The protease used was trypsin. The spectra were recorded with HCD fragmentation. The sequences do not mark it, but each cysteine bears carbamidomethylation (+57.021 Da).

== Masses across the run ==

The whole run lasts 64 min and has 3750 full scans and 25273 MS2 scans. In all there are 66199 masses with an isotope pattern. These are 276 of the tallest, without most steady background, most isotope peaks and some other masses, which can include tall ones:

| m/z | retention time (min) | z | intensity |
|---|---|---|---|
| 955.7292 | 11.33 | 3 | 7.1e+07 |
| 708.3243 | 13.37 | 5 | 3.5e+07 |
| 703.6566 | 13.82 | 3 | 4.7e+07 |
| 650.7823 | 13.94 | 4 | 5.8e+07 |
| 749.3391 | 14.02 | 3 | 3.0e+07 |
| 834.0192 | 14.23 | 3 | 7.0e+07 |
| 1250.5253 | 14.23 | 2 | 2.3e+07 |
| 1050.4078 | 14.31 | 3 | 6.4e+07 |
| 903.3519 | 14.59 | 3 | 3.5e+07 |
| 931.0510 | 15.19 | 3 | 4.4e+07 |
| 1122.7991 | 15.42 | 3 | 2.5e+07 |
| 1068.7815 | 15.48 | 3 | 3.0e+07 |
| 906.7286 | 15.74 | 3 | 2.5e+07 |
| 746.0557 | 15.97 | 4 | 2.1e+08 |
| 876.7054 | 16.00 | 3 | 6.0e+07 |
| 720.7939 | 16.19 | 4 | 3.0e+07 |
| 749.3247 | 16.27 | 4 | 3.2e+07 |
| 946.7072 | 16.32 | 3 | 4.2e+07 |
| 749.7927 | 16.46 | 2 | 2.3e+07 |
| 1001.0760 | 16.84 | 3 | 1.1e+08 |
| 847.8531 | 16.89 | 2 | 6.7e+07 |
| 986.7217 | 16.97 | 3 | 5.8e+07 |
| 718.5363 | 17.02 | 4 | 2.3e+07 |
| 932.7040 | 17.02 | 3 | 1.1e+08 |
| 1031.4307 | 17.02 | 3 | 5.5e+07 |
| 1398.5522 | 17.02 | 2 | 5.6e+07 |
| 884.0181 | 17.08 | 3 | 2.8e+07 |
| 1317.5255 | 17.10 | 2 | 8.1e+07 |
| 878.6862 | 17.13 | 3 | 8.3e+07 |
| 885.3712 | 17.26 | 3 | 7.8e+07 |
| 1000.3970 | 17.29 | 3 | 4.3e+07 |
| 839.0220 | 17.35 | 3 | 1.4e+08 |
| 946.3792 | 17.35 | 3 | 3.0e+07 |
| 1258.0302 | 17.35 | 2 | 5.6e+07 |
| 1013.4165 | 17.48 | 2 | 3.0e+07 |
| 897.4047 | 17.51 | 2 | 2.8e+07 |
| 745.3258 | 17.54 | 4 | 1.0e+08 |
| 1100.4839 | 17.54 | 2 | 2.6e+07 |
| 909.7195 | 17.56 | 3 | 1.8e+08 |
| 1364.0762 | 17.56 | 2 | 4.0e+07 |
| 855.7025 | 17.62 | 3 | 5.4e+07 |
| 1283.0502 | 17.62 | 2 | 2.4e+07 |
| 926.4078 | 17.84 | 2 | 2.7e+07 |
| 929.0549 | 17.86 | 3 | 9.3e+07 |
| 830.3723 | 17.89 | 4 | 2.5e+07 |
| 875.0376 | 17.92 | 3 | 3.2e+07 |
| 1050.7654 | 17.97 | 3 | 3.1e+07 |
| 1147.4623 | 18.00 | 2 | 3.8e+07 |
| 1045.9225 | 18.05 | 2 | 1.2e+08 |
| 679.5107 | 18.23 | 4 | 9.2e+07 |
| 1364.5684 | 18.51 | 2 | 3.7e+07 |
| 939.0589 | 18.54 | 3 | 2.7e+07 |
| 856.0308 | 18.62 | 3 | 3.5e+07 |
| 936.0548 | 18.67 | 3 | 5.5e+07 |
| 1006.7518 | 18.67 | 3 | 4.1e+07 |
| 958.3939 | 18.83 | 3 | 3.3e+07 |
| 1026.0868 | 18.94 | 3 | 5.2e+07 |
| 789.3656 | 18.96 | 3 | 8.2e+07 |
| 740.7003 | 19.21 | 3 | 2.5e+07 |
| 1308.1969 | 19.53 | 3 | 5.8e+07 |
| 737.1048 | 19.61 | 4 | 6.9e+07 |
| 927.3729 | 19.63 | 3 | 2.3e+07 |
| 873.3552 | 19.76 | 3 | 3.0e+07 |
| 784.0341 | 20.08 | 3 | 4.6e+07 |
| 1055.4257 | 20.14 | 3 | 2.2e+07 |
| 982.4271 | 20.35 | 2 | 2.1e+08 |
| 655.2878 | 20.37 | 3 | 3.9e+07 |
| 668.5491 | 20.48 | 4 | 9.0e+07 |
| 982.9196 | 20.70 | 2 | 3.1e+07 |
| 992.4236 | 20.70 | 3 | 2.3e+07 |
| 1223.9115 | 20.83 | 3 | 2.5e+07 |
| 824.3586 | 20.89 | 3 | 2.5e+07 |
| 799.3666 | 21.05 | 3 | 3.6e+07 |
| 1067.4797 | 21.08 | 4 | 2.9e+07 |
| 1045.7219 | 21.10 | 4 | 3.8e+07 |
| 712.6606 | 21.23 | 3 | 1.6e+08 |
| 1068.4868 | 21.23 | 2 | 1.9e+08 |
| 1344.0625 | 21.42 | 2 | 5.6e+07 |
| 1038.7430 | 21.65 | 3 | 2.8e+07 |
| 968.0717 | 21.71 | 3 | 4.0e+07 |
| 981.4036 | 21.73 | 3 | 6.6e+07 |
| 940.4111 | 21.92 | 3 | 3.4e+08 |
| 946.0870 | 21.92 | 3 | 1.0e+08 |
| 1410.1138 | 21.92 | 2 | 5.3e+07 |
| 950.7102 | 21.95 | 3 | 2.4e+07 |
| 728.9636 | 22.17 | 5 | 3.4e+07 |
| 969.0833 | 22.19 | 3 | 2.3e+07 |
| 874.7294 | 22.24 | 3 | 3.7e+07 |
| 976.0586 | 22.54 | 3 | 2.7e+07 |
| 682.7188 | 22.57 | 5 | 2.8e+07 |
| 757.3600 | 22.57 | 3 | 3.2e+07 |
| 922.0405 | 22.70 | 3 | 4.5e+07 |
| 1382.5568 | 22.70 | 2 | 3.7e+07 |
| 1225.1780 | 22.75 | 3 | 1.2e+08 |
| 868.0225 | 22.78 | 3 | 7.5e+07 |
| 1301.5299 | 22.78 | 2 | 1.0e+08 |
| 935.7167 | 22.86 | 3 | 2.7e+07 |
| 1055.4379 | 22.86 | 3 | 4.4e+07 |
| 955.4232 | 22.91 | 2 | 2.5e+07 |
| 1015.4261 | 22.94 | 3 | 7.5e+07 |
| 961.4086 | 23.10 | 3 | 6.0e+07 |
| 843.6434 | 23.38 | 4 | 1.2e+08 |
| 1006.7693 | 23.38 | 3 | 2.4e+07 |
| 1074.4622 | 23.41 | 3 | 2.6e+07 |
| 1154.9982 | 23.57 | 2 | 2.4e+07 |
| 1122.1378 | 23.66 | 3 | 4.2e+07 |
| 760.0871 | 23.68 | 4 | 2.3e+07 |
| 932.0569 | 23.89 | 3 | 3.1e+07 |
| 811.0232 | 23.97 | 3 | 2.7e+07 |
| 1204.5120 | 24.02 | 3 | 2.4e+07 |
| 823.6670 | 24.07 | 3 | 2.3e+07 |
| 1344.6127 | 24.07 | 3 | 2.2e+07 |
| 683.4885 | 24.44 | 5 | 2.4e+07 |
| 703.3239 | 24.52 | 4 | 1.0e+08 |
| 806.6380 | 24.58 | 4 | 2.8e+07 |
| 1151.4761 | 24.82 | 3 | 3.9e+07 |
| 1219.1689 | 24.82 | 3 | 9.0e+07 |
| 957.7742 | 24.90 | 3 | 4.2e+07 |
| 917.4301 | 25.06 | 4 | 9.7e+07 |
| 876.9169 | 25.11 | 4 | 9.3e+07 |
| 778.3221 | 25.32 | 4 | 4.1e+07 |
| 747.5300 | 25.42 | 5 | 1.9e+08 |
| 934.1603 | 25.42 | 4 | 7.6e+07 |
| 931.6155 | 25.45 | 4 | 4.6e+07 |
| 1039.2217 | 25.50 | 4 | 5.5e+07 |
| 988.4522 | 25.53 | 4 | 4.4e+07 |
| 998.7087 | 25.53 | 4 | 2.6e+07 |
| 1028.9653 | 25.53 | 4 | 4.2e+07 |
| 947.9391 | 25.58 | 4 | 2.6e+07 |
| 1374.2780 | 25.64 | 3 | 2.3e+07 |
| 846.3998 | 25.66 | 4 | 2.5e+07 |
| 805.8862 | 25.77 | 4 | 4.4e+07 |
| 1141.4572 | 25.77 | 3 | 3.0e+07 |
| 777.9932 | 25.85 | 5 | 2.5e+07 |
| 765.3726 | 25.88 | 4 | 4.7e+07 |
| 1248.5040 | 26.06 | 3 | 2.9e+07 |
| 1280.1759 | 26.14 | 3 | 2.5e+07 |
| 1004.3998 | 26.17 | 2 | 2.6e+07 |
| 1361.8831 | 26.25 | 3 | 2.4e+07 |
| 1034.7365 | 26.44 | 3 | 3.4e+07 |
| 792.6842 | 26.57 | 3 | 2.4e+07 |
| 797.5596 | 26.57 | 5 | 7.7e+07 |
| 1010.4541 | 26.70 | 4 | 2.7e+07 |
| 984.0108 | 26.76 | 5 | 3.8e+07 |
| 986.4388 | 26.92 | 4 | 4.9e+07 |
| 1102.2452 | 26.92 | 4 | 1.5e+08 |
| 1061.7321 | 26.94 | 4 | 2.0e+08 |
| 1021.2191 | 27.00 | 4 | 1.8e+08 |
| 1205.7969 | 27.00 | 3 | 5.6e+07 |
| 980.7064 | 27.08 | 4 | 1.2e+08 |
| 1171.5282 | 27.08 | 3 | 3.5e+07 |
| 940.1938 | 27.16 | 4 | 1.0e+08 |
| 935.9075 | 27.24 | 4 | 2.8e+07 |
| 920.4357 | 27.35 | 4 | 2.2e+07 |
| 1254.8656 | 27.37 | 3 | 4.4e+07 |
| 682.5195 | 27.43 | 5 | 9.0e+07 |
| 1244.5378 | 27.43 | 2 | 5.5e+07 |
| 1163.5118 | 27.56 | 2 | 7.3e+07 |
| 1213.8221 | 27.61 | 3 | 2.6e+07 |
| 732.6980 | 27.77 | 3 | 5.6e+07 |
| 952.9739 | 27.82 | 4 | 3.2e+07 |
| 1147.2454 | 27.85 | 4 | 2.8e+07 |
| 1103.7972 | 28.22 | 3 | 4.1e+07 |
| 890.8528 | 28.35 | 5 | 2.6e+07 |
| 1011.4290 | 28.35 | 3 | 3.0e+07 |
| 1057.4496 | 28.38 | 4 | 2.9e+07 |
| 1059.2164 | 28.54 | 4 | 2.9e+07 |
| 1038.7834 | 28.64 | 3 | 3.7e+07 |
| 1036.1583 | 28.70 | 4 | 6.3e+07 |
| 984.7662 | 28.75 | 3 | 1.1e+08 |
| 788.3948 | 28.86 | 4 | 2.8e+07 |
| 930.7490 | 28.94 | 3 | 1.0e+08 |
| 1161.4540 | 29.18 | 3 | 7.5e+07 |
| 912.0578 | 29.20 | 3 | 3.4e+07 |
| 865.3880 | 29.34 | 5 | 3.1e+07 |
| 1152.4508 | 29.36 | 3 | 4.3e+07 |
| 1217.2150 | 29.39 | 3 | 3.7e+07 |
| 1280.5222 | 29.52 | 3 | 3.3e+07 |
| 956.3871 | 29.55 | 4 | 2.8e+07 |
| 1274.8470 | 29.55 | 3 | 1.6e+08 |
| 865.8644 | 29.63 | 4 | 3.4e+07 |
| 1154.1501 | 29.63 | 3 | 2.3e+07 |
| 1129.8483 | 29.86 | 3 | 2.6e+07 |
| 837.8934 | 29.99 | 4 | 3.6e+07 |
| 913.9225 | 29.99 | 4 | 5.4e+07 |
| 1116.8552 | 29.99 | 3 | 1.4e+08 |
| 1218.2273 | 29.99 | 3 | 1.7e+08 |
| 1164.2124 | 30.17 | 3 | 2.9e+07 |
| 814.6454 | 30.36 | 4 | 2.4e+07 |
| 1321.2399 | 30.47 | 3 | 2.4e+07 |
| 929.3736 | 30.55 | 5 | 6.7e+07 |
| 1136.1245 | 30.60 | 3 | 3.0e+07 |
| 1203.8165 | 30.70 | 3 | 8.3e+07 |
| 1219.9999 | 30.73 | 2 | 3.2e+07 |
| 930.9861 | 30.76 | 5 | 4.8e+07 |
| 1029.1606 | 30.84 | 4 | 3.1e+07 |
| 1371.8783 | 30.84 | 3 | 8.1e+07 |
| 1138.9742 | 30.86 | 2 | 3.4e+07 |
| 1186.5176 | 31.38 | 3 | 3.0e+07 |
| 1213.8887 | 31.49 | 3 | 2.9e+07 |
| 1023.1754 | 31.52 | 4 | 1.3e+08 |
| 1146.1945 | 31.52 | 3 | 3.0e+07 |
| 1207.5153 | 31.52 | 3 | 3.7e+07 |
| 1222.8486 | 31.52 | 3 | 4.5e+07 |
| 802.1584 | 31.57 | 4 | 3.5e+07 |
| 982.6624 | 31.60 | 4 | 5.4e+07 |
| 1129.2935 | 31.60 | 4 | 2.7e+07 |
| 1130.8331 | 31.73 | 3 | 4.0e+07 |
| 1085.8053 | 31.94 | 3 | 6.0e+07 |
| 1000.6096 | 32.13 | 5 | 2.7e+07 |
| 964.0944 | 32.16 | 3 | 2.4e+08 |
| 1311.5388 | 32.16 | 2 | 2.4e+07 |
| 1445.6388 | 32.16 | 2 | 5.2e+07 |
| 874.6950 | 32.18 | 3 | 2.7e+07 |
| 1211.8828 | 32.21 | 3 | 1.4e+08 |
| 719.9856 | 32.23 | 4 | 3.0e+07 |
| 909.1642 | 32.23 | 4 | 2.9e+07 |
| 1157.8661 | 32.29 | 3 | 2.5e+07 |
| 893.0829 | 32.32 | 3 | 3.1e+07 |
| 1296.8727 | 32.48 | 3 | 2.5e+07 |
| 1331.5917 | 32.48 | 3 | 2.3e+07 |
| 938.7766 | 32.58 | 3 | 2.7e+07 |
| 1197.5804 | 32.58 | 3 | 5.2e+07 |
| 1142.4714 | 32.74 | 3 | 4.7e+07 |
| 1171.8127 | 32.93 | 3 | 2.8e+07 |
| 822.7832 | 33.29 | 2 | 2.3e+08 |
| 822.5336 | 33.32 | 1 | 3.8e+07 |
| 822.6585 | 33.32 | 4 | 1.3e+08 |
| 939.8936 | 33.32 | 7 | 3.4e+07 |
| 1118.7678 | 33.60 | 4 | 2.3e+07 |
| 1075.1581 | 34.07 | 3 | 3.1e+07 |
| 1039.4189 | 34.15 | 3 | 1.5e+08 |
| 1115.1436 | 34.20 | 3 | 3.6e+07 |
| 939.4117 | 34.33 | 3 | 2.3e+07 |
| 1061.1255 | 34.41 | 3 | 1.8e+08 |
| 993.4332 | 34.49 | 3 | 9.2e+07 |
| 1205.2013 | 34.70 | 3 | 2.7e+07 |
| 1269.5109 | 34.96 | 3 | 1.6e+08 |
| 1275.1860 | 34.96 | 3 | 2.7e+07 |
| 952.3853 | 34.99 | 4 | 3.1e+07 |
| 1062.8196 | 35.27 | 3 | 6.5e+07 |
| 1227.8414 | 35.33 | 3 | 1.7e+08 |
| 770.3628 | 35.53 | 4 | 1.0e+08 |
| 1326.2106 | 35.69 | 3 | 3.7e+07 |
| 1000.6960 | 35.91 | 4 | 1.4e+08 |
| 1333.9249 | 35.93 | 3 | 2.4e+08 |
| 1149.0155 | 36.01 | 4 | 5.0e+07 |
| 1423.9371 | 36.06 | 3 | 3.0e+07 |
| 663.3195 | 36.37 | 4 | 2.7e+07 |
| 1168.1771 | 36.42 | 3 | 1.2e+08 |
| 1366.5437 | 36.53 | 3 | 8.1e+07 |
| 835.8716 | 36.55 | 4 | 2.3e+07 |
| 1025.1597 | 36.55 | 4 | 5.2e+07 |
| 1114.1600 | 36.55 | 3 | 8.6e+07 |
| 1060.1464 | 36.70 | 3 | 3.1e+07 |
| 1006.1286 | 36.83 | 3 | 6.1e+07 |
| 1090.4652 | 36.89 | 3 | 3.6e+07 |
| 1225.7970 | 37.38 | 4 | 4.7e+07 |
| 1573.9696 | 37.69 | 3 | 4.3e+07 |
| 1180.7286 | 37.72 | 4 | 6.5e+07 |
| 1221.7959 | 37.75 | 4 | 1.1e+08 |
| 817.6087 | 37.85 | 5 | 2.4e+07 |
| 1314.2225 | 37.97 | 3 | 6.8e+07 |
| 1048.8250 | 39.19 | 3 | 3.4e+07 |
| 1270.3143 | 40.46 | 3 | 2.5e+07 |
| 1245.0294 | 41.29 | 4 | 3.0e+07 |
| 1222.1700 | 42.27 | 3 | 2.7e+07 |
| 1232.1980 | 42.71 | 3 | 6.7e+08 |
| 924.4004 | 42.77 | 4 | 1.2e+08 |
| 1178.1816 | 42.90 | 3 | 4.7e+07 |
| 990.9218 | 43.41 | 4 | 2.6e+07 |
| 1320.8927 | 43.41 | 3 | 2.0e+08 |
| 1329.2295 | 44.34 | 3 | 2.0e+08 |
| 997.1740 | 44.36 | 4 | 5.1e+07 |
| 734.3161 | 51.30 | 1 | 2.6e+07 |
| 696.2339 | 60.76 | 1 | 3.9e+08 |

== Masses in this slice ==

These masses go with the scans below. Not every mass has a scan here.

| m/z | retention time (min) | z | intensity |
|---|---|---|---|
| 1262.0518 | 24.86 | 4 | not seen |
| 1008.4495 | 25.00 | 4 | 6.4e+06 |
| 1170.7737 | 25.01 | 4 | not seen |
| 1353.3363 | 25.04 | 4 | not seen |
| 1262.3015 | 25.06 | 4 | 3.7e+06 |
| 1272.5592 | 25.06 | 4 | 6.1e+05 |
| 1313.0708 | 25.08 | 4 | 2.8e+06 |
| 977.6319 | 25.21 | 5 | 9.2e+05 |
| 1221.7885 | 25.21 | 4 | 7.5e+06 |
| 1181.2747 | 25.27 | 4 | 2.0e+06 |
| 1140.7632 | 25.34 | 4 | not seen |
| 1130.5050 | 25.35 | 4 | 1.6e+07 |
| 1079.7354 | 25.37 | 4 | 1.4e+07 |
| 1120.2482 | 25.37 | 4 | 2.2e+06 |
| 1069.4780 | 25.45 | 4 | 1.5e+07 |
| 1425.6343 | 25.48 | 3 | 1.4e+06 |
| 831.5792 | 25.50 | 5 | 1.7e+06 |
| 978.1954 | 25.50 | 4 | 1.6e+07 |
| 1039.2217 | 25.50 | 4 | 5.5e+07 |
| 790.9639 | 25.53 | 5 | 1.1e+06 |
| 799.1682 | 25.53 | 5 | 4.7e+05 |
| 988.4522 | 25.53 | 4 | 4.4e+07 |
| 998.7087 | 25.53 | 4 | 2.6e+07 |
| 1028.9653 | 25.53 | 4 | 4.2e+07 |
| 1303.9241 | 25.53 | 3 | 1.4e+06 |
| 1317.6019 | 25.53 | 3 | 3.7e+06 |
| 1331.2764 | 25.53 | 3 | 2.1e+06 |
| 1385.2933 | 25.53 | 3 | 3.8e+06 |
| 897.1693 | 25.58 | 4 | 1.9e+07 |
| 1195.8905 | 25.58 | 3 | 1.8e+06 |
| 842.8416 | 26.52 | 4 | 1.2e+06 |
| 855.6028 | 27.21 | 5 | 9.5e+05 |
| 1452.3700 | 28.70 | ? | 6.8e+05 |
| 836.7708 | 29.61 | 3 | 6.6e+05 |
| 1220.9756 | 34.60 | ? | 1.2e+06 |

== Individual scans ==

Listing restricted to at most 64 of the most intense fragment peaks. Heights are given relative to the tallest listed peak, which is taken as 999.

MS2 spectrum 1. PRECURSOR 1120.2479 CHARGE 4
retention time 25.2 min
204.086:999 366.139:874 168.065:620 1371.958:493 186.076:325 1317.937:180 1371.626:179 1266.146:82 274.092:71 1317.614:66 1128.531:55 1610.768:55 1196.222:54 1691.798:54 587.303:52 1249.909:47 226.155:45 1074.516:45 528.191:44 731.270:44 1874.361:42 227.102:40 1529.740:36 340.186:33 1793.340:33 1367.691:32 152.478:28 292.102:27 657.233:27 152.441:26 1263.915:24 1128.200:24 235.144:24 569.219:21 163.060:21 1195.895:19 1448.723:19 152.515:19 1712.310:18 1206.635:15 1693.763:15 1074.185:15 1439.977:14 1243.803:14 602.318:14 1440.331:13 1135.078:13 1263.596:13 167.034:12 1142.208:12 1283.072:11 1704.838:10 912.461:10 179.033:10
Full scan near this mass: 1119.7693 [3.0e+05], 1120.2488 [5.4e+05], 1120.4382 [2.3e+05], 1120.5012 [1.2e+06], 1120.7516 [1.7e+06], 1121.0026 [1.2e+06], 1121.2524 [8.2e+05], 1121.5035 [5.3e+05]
Rank 1: not identified

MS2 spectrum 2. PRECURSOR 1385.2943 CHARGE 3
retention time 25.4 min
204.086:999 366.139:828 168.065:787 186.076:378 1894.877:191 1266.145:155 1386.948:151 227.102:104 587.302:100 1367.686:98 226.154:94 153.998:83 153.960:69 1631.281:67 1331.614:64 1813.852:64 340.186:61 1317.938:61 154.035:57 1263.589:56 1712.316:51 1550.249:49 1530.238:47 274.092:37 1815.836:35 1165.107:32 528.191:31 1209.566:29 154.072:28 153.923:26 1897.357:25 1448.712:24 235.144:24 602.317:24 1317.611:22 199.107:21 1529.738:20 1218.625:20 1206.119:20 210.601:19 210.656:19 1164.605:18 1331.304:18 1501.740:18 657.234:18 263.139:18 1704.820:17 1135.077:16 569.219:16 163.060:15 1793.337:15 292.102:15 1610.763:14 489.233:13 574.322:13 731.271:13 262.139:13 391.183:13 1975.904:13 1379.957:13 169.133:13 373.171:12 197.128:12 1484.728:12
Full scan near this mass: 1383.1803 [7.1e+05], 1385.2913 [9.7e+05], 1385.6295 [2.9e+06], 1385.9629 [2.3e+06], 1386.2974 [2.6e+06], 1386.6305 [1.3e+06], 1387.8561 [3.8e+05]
Rank 1: VYPELPKPSISSN[+1825.6610]NSKPVEDK [0.90]
Fragment assignments:
y2: 262.14
y3: 391.18
y5: 587.30
y14: 1501.74
b2: 263.14
b4: 489.23
b5: 602.32
y3-H2O: 373.17
y14-NH3: 1484.73
a2: 235.14
a5: 574.32
HexNAc-2H2O oxonium: 168.07
HexNAc-H2O oxonium: 186.08
HexNAc oxonium: 204.09
HexHexNAc oxonium: 366.14
Hex2HexNAc oxonium: 528.19
Y0²⁺: 1164.61
Y1²⁺: 1266.15
Y2²⁺: 1367.69
Y3²⁺: 1448.71
Y4²⁺: 1529.74
Y5²⁺: 1610.76
internal PV-CO: 169.13
internal PV: 197.13
internal PE-CO: 199.11
internal PK: 226.15
internal PE: 227.10
internal PEL: 340.19
Y0²⁺ isotope: 1165.11
Y4²⁺ isotope: 1530.24

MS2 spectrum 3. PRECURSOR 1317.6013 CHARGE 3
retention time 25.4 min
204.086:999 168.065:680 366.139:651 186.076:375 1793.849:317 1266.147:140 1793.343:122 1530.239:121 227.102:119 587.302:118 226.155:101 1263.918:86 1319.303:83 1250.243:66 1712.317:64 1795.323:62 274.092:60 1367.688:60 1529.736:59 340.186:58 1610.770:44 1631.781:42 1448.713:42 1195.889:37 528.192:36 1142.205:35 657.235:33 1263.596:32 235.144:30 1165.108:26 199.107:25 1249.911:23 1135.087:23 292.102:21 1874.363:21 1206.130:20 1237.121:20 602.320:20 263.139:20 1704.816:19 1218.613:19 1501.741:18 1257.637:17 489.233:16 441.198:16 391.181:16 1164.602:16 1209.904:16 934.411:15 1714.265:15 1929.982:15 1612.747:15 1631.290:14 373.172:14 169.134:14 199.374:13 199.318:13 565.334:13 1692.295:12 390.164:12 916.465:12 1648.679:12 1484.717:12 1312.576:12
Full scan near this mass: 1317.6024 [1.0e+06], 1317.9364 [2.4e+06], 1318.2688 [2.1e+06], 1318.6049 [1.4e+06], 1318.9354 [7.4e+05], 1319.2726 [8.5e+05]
Rank 1: VYPELPKPSISSNNSKPVEDK carrying about 1623 Da of N-glycan of unsettled composition [0.90]
Fragment assignments:
y3: 391.18
y5: 587.30
y8: 916.47
y14: 1501.74
b2: 263.14
b4: 489.23
b5: 602.32
y3-H2O: 373.17
y14-NH3: 1484.72
a2: 235.14
HexNAc-2H2O oxonium: 168.07
HexNAc-H2O oxonium: 186.08
HexNAc oxonium: 204.09
HexHexNAc oxonium: 366.14
Hex2HexNAc oxonium: 528.19
Y0²⁺: 1164.60
Y1²⁺: 1266.15
Y2²⁺: 1367.69
Y3²⁺: 1448.71
Y4²⁺: 1529.74
Y5²⁺: 1610.77
internal PE-CO: 199.11
internal PK: 226.16
internal PE: 227.10
internal PEL: 340.19
internal YPE: 390.16
internal PVED: 441.20
internal PELPK: 565.33
Y0²⁺ isotope: 1165.11
Y4²⁺ isotope: 1530.24

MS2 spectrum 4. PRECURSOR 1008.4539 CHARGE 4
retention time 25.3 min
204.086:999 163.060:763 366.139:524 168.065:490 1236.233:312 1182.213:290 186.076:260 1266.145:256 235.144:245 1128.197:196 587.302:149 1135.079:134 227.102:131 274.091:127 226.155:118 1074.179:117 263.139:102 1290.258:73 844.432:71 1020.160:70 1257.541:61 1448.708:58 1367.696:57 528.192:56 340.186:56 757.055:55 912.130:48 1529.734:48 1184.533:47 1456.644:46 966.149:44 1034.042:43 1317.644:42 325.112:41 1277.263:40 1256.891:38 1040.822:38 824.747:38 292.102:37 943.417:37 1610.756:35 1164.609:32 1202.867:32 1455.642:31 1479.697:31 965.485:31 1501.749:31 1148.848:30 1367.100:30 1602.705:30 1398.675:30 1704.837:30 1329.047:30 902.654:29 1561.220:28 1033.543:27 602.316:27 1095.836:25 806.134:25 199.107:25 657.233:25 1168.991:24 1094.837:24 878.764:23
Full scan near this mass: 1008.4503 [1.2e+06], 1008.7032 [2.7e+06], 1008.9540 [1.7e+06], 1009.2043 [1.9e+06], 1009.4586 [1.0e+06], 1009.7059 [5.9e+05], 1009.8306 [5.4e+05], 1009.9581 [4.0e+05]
Rank 1: VYPELPKPSISSNNSKPVEDK carrying about 1703 Da of N-glycan of unsettled composition [0.90]
Fragment assignments:
y5: 587.30
y14: 1501.75
y19²⁺: 1033.54
b2: 263.14
b5: 602.32
b19²⁺: 1034.04
a2: 235.14
HexNAc-2H2O oxonium: 168.07
HexNAc-H2O oxonium: 186.08
HexNAc oxonium: 204.09
HexHexNAc oxonium: 366.14
Hex2HexNAc oxonium: 528.19
Y1³⁺: 844.43
Y2³⁺: 912.13
Y3³⁺: 966.15
Y4³⁺: 1020.16
Y5³⁺: 1074.18
Y0²⁺: 1164.61
Y1²⁺: 1266.15
Y2²⁺: 1367.70
Y3²⁺: 1448.71
Y4²⁺: 1529.73
Y5²⁺: 1610.76
internal PE-CO: 199.11
internal PK: 226.16
internal PE: 227.10
internal PEL: 340.19

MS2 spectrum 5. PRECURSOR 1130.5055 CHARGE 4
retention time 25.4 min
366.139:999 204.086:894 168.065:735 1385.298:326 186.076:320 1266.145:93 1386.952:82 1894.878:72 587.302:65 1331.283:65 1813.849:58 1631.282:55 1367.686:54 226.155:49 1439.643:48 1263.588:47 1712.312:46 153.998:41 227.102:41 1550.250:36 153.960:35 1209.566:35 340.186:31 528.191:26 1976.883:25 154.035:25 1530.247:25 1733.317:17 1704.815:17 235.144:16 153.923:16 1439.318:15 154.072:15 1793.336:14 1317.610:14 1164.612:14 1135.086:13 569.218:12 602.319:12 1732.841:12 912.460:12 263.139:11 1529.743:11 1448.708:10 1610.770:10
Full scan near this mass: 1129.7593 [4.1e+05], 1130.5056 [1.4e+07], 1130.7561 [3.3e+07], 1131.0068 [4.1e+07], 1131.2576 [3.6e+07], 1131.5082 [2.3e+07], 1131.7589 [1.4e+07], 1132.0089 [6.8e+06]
Rank 1: none found

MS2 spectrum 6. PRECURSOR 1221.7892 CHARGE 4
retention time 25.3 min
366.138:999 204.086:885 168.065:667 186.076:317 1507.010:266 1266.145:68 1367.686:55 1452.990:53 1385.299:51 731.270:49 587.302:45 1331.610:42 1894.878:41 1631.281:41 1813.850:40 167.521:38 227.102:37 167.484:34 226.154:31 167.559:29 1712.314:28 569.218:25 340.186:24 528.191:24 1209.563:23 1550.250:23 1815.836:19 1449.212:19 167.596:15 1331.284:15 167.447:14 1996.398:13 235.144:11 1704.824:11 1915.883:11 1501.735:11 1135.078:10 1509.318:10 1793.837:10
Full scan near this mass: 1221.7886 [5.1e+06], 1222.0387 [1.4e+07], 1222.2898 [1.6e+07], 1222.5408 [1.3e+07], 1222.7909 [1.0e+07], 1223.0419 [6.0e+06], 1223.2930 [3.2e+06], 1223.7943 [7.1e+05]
Rank 1: unidentified

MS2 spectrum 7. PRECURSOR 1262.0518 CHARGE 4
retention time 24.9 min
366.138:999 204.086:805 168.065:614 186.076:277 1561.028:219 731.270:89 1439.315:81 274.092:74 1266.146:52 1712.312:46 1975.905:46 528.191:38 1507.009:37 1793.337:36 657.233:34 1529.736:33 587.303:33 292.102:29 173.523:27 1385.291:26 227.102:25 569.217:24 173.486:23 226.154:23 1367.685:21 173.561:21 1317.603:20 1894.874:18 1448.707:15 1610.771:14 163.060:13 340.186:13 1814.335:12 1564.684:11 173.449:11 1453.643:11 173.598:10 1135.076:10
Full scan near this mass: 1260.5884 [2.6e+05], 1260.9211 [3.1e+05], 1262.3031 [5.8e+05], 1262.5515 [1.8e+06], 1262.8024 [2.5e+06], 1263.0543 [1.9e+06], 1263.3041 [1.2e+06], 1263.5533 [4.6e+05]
Rank 1: unassigned

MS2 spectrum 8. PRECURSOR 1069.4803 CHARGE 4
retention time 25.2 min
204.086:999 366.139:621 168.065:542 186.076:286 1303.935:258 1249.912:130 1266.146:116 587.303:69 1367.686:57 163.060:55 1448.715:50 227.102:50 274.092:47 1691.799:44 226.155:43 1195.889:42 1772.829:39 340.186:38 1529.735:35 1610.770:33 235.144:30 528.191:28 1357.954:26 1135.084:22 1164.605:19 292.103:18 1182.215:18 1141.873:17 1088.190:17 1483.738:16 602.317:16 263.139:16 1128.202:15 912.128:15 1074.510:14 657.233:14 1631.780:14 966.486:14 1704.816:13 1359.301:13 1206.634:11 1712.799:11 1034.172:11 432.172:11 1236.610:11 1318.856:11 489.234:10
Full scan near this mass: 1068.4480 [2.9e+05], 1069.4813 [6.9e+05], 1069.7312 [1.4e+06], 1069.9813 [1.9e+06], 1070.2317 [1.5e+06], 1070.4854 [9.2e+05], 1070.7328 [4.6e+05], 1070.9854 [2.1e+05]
Rank 1: VYPELPKPSISSNNSKPVEDK, glycosylated (about 1947 Da of glycan, composition uncertain) [0.90]
Fragment assignments:
y5: 587.30
b2: 263.14
b4: 489.23
b5: 602.32
y14-H2O: 1483.74
a2: 235.14
HexNAc-2H2O oxonium: 168.07
HexNAc-H2O oxonium: 186.08
HexNAc oxonium: 204.09
HexHexNAc oxonium: 366.14
Hex2HexNAc oxonium: 528.19
Y2³⁺: 912.13
Y0²⁺: 1164.61
Y1²⁺: 1266.15
Y2²⁺: 1367.69
Y3²⁺: 1448.72
Y4²⁺: 1529.74
Y5²⁺: 1610.77
internal PK: 226.16
internal PE: 227.10
internal PEL: 340.19

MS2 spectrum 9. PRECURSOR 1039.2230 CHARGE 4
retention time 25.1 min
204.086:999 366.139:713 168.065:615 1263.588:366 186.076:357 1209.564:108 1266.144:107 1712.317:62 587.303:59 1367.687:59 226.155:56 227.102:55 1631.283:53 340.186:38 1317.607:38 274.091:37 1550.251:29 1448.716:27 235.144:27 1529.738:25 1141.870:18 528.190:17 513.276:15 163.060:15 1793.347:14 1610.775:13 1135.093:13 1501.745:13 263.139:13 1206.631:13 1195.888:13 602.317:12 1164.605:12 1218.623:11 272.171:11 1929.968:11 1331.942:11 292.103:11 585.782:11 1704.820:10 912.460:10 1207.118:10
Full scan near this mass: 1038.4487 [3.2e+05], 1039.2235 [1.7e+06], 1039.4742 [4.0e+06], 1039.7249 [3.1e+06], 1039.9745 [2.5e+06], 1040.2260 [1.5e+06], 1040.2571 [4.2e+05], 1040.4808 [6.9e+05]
Rank 1: VYPELPKPSISSNNSKPVEDK carrying about 1826 Da of N-glycan of unsettled composition [0.90]
Fragment assignments:
y5: 587.30
y14: 1501.75
b2: 263.14
b5: 602.32
a2: 235.14
HexNAc-2H2O oxonium: 168.07
HexNAc-H2O oxonium: 186.08
HexNAc oxonium: 204.09
HexHexNAc oxonium: 366.14
Hex2HexNAc oxonium: 528.19
Y0²⁺: 1164.61
Y1²⁺: 1266.14
Y2²⁺: 1367.69
Y3²⁺: 1448.72
Y4²⁺: 1529.74
Y5²⁺: 1610.78
internal PK: 226.16
internal PE: 227.10
internal PEL: 340.19

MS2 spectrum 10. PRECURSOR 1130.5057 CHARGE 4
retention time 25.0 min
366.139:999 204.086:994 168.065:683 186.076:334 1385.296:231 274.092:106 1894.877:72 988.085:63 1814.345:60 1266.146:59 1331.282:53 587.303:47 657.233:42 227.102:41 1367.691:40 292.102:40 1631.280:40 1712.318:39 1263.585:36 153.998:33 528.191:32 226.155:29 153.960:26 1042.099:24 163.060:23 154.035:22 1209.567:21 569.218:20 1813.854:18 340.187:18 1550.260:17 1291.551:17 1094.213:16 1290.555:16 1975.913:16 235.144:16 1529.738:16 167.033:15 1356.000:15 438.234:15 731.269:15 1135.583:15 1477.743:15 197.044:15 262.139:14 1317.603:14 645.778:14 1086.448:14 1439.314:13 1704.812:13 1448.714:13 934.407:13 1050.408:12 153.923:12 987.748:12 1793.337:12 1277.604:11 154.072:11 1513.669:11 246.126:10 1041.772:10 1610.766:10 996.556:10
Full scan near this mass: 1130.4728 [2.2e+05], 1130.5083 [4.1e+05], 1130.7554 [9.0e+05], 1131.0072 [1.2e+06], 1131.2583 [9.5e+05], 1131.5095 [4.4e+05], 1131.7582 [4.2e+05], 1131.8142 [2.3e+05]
Rank 1: unassigned

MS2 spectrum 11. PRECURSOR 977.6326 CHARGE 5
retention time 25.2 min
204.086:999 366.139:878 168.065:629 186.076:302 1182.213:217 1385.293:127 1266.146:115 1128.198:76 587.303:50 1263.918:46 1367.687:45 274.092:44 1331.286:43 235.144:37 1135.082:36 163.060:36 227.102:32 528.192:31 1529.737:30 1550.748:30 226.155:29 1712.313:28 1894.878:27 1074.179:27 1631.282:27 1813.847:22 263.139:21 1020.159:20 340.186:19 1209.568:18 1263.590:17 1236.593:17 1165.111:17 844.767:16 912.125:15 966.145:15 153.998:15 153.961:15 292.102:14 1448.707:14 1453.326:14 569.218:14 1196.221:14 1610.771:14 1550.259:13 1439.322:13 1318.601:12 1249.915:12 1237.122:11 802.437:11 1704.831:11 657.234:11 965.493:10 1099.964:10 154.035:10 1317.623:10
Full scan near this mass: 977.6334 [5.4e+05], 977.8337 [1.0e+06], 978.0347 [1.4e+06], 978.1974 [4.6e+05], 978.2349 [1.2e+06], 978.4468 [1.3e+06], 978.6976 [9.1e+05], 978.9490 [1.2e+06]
Rank 1: unassigned

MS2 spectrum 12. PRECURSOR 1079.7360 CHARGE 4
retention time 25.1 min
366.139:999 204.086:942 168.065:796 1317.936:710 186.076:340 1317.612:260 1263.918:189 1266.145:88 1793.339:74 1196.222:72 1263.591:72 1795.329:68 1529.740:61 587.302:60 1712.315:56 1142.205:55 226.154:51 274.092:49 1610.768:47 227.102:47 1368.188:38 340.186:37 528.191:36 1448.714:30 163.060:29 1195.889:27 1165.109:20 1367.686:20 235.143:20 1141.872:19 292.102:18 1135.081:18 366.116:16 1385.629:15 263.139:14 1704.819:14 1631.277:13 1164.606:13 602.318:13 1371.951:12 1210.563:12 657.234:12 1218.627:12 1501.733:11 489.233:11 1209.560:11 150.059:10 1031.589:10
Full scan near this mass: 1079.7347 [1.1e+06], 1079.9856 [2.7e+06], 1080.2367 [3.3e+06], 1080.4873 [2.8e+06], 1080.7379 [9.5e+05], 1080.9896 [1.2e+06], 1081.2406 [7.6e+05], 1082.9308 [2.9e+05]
Rank 1: VYPELPKPSISSNNSKPVEDK plus an N-glycan near 1988 Da; its composition is open [0.90]
Fragment assignments:
y5: 587.30
y14: 1501.73
b2: 263.14
b4: 489.23
b5: 602.32
a2: 235.14
HexNAc-2H2O oxonium: 168.07
HexNAc-H2O oxonium: 186.08
HexNAc oxonium: 204.09
HexHexNAc oxonium: 366.14
Hex2HexNAc oxonium: 528.19
Y0²⁺: 1164.61
Y1²⁺: 1266.15
Y2²⁺: 1367.69
Y3²⁺: 1448.71
Y4²⁺: 1529.74
Y5²⁺: 1610.77
internal PK: 226.15
internal PE: 227.10
internal PEL: 340.19
Y0²⁺ isotope: 1165.11
Y2²⁺ isotope: 1368.19

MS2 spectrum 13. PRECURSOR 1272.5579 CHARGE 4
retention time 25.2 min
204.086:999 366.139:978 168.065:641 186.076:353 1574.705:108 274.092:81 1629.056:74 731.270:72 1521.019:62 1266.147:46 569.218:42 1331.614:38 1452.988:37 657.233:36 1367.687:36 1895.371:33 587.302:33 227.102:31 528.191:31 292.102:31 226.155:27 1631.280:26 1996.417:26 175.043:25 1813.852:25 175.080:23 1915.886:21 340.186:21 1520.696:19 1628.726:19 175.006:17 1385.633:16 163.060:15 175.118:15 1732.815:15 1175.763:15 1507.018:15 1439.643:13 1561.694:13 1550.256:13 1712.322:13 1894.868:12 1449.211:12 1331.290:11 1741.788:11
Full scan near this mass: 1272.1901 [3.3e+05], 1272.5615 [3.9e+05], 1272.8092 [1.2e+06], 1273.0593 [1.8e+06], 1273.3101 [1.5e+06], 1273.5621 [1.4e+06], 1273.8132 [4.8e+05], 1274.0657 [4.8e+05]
Rank 1: none found

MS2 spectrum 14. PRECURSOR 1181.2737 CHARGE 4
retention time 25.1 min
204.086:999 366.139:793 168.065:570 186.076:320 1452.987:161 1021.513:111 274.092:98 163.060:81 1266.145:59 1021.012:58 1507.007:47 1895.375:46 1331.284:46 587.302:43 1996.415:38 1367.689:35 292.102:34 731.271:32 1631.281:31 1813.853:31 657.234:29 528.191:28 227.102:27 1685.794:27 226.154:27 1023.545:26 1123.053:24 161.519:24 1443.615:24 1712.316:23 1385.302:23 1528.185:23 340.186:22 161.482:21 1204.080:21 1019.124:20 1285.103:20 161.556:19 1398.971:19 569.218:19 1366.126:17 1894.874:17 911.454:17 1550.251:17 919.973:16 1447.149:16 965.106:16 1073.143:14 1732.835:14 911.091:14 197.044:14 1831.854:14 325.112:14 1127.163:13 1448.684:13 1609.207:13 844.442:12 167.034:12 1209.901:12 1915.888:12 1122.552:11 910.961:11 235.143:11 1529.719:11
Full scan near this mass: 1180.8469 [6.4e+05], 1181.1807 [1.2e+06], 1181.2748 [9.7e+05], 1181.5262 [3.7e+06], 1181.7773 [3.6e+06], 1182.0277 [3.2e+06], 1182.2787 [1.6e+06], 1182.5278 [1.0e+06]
Rank 1: not identified

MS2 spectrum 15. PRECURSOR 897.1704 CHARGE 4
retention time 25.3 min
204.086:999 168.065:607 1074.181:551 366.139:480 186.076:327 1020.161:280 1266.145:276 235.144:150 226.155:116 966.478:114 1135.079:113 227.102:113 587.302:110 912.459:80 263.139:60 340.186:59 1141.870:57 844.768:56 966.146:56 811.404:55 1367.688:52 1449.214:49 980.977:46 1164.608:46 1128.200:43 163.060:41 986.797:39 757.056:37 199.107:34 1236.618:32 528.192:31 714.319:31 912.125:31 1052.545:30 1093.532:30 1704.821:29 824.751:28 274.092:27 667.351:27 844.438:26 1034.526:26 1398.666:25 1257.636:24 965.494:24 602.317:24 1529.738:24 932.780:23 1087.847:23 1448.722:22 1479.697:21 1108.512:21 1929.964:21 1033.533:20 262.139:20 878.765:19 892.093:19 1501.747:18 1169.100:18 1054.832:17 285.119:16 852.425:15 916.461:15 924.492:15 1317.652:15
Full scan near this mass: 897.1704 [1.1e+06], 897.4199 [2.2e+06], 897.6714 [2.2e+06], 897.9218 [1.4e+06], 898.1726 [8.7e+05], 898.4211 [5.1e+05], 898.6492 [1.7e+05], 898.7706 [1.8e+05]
Rank 1: VYPELPKPSISSN[+1257.4494]NSKPVEDK [0.90]
Fragment assignments:
y2: 262.14
y5: 587.30
y12: 1317.65
y14: 1501.75
y19²⁺: 1033.53
b2: 263.14
b5: 602.32
a2: 235.14
HexNAc-2H2O oxonium: 168.07
HexNAc-H2O oxonium: 186.08
HexNAc oxonium: 204.09
HexHexNAc oxonium: 366.14
Hex2HexNAc oxonium: 528.19
Y1³⁺: 844.44
Y2³⁺: 912.13
Y3³⁺: 966.15
Y4³⁺: 1020.16
Y5³⁺: 1074.18
Y0²⁺: 1164.61
Y1²⁺: 1266.15
Y2²⁺: 1367.69
Y3²⁺: 1448.72
Y4²⁺: 1529.74
internal PE-CO: 199.11
internal PK: 226.16
internal PE: 227.10
internal PEL: 340.19
Y1³⁺ isotope: 844.77
Y2³⁺ isotope: 912.46
Y3³⁺ isotope: 966.48
Y3²⁺ isotope: 1449.21

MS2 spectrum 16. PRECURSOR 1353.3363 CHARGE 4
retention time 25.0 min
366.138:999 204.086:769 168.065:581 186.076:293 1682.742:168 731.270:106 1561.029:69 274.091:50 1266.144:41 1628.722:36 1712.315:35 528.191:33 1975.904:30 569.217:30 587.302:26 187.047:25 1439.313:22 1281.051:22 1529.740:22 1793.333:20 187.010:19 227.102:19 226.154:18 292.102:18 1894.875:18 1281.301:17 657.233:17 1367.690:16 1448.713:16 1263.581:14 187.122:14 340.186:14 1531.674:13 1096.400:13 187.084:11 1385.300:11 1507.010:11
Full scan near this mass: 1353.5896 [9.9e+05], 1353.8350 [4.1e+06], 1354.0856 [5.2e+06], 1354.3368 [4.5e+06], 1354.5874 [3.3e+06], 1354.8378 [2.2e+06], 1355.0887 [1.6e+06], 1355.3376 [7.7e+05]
Rank 1: unassigned

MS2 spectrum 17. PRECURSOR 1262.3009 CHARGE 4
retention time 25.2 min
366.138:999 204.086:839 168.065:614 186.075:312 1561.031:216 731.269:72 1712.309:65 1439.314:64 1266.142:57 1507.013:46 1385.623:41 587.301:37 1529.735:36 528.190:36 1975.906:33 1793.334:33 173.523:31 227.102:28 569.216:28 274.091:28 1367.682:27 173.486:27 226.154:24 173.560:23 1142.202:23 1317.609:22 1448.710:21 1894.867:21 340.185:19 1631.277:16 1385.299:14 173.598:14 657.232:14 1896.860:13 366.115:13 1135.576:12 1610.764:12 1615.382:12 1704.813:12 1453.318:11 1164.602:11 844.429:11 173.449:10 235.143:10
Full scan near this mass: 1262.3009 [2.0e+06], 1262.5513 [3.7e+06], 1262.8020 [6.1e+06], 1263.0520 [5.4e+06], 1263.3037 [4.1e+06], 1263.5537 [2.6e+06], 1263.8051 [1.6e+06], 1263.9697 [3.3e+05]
Rank 1: not identified

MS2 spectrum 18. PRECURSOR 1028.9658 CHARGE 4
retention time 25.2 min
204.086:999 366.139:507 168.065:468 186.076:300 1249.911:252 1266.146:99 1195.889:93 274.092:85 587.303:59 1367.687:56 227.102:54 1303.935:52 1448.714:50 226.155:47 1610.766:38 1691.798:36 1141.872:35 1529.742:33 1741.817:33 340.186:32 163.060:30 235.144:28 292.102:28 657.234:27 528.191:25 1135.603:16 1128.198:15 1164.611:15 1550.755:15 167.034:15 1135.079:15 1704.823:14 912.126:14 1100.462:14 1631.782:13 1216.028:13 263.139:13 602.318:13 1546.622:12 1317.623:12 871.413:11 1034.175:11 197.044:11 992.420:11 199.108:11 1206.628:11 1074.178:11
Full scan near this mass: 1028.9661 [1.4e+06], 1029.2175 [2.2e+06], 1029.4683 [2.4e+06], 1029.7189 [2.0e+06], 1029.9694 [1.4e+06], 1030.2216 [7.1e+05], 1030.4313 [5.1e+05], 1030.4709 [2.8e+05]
Rank 1: unassigned

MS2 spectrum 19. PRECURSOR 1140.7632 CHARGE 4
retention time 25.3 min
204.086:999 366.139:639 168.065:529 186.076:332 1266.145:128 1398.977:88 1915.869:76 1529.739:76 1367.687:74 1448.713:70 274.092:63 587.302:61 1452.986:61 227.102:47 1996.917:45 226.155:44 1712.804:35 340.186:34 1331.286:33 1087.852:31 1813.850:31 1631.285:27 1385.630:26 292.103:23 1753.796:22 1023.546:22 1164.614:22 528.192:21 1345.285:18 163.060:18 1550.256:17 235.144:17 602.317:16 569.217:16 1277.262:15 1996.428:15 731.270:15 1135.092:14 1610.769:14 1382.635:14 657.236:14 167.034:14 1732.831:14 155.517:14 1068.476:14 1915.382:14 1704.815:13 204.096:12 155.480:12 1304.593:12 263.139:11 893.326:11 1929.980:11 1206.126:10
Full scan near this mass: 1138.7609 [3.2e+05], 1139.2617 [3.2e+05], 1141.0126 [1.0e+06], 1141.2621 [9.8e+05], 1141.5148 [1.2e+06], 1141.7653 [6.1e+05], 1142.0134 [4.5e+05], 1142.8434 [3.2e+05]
Rank 1: no peptide assigned

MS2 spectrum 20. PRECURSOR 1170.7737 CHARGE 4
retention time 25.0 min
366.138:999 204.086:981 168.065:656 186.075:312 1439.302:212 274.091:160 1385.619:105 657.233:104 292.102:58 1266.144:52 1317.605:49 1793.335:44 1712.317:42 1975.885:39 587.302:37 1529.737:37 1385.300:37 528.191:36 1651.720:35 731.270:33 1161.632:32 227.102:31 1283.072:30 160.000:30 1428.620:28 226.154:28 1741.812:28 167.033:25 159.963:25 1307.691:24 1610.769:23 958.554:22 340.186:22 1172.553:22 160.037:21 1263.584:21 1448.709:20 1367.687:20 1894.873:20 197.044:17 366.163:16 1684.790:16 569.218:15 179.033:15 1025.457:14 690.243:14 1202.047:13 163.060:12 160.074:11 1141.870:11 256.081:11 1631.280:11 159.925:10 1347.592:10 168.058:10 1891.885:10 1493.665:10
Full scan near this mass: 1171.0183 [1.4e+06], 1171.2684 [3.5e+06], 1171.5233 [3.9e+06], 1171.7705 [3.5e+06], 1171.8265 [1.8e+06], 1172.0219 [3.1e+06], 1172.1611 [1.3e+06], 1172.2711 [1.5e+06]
Rank 1: none found

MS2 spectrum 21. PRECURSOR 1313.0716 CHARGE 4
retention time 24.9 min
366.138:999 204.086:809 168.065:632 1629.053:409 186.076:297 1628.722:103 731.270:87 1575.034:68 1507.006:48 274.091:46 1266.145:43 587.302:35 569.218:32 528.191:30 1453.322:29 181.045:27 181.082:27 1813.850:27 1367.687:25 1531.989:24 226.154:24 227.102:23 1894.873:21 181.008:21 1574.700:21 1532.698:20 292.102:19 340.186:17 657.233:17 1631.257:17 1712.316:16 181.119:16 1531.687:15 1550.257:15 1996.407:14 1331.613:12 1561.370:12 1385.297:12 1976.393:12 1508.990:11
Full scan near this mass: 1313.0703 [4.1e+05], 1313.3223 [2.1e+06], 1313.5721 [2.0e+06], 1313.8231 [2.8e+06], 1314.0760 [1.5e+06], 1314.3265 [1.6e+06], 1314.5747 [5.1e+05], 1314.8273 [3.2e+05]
Rank 1: no peptide assigned

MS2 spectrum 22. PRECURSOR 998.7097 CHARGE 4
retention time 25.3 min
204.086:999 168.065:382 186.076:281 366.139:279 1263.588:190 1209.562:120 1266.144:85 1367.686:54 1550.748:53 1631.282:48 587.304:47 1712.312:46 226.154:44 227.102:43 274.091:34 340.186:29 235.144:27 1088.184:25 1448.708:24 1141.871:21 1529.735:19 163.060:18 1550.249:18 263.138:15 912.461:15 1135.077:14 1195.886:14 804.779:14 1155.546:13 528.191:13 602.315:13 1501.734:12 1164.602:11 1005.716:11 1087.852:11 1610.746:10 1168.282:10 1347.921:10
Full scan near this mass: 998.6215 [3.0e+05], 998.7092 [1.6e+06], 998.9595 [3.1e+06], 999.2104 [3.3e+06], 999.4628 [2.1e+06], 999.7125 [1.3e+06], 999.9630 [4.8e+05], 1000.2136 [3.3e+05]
Rank 1: VYPELPKPSISSN[+1663.6082]NSKPVEDK [0.90]
Fragment assignments:
y5: 587.30
y14: 1501.73
b2: 263.14
b5: 602.32
a2: 235.14
HexNAc-2H2O oxonium: 168.07
HexNAc-H2O oxonium: 186.08
HexNAc oxonium: 204.09
HexHexNAc oxonium: 366.14
Hex2HexNAc oxonium: 528.19
Y0²⁺: 1164.60
Y1²⁺: 1266.14
Y2²⁺: 1367.69
Y3²⁺: 1448.71
Y4²⁺: 1529.74
Y5²⁺: 1610.75
internal PK: 226.15
internal PE: 227.10
internal PEL: 340.19

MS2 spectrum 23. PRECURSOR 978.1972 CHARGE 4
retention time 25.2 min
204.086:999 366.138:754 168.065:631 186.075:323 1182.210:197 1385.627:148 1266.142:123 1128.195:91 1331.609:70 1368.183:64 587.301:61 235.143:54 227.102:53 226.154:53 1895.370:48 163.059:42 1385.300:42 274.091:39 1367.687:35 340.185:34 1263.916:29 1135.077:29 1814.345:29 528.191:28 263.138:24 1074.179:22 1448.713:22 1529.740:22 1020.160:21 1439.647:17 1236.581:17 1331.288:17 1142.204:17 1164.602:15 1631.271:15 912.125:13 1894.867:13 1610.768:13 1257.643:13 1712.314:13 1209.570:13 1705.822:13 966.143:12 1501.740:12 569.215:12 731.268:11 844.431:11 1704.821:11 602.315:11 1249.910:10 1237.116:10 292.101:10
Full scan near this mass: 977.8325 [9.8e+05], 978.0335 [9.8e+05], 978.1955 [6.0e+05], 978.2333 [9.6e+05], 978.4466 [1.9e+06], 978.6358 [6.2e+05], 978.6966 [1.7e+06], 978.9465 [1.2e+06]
Rank 1: VYPELPKPSISSNNSKPVEDK, glycosylated (about 1582 Da of glycan, composition uncertain) [0.90]
Fragment assignments:
y5: 587.30
y14: 1501.74
b2: 263.14
b5: 602.32
a2: 235.14
HexNAc-2H2O oxonium: 168.07
HexNAc-H2O oxonium: 186.08
HexNAc oxonium: 204.09
HexHexNAc oxonium: 366.14
Hex2HexNAc oxonium: 528.19
Y1³⁺: 844.43
Y2³⁺: 912.13
Y3³⁺: 966.14
Y4³⁺: 1020.16
Y5³⁺: 1074.18
Y0²⁺: 1164.60
Y1²⁺: 1266.14
Y2²⁺: 1367.69
Y3²⁺: 1448.71
Y4²⁺: 1529.74
Y5²⁺: 1610.77
internal PK: 226.15
internal PE: 227.10
internal PEL: 340.19
Y2²⁺ isotope: 1368.18

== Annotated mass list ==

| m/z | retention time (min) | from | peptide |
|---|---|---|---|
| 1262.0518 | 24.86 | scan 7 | unlabelled |
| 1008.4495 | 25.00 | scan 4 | VYPELPKPSISSNNSKPVEDK carrying about 1703 Da of N-glycan of unsettled composition |
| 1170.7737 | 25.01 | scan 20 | unlabelled |
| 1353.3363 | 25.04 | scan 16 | unlabelled |
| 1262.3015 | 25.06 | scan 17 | unlabelled |
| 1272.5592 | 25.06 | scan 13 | unlabelled |
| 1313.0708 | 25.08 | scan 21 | unlabelled |
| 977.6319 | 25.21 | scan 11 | unlabelled |
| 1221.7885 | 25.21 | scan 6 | unlabelled |
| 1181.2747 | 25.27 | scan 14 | unlabelled |
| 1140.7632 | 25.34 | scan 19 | unlabelled |
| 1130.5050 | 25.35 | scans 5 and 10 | unlabelled |
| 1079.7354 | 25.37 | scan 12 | VYPELPKPSISSNNSKPVEDK carrying about 1988 Da of N-glycan of unsettled composition |
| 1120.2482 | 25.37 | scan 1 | unlabelled |
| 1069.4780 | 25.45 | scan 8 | VYPELPKPSISSNNSKPVEDK plus an N-glycan near 1947 Da; its composition is open |
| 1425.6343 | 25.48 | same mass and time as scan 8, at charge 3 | VYPELPKPSISSNNSKPVEDK with an N-glycan of about 1947 Da, composition not settled |
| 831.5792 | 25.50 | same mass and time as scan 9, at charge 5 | VYPELPKPSISSNNSKPVEDK carrying about 1826 Da of N-glycan of unsettled composition |
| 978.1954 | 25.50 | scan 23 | VYPELPKPSISSNNSKPVEDK with an N-glycan of about 1582 Da, composition not settled |
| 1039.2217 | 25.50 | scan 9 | VYPELPKPSISSNNSKPVEDK, glycosylated (about 1826 Da of glycan, composition uncertain) |
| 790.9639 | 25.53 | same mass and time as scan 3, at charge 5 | VYPELPKPSISSNNSKPVEDK with an N-glycan of about 1623 Da, composition not settled |
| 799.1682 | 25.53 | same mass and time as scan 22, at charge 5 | VYPELPKPSISSN[+1663.6082]NSKPVEDK |
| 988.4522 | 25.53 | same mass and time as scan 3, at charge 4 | VYPELPKPSISSNNSKPVEDK carrying about 1623 Da of N-glycan of unsettled composition |
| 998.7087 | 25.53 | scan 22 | VYPELPKPSISSN[+1663.6082]NSKPVEDK |
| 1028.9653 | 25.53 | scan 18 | unlabelled |
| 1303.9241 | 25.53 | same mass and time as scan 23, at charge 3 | VYPELPKPSISSNNSKPVEDK carrying about 1582 Da of N-glycan of unsettled composition |
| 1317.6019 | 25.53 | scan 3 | VYPELPKPSISSNNSKPVEDK carrying about 1623 Da of N-glycan of unsettled composition |
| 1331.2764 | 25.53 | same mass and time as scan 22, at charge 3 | VYPELPKPSISSN[+1663.6082]NSKPVEDK |
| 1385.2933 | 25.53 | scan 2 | VYPELPKPSISSN[+1825.6610]NSKPVEDK |
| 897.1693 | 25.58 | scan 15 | VYPELPKPSISSN[+1257.4494]NSKPVEDK |
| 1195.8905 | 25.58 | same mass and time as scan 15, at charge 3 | VYPELPKPSISSN[+1257.4494]NSKPVEDK |
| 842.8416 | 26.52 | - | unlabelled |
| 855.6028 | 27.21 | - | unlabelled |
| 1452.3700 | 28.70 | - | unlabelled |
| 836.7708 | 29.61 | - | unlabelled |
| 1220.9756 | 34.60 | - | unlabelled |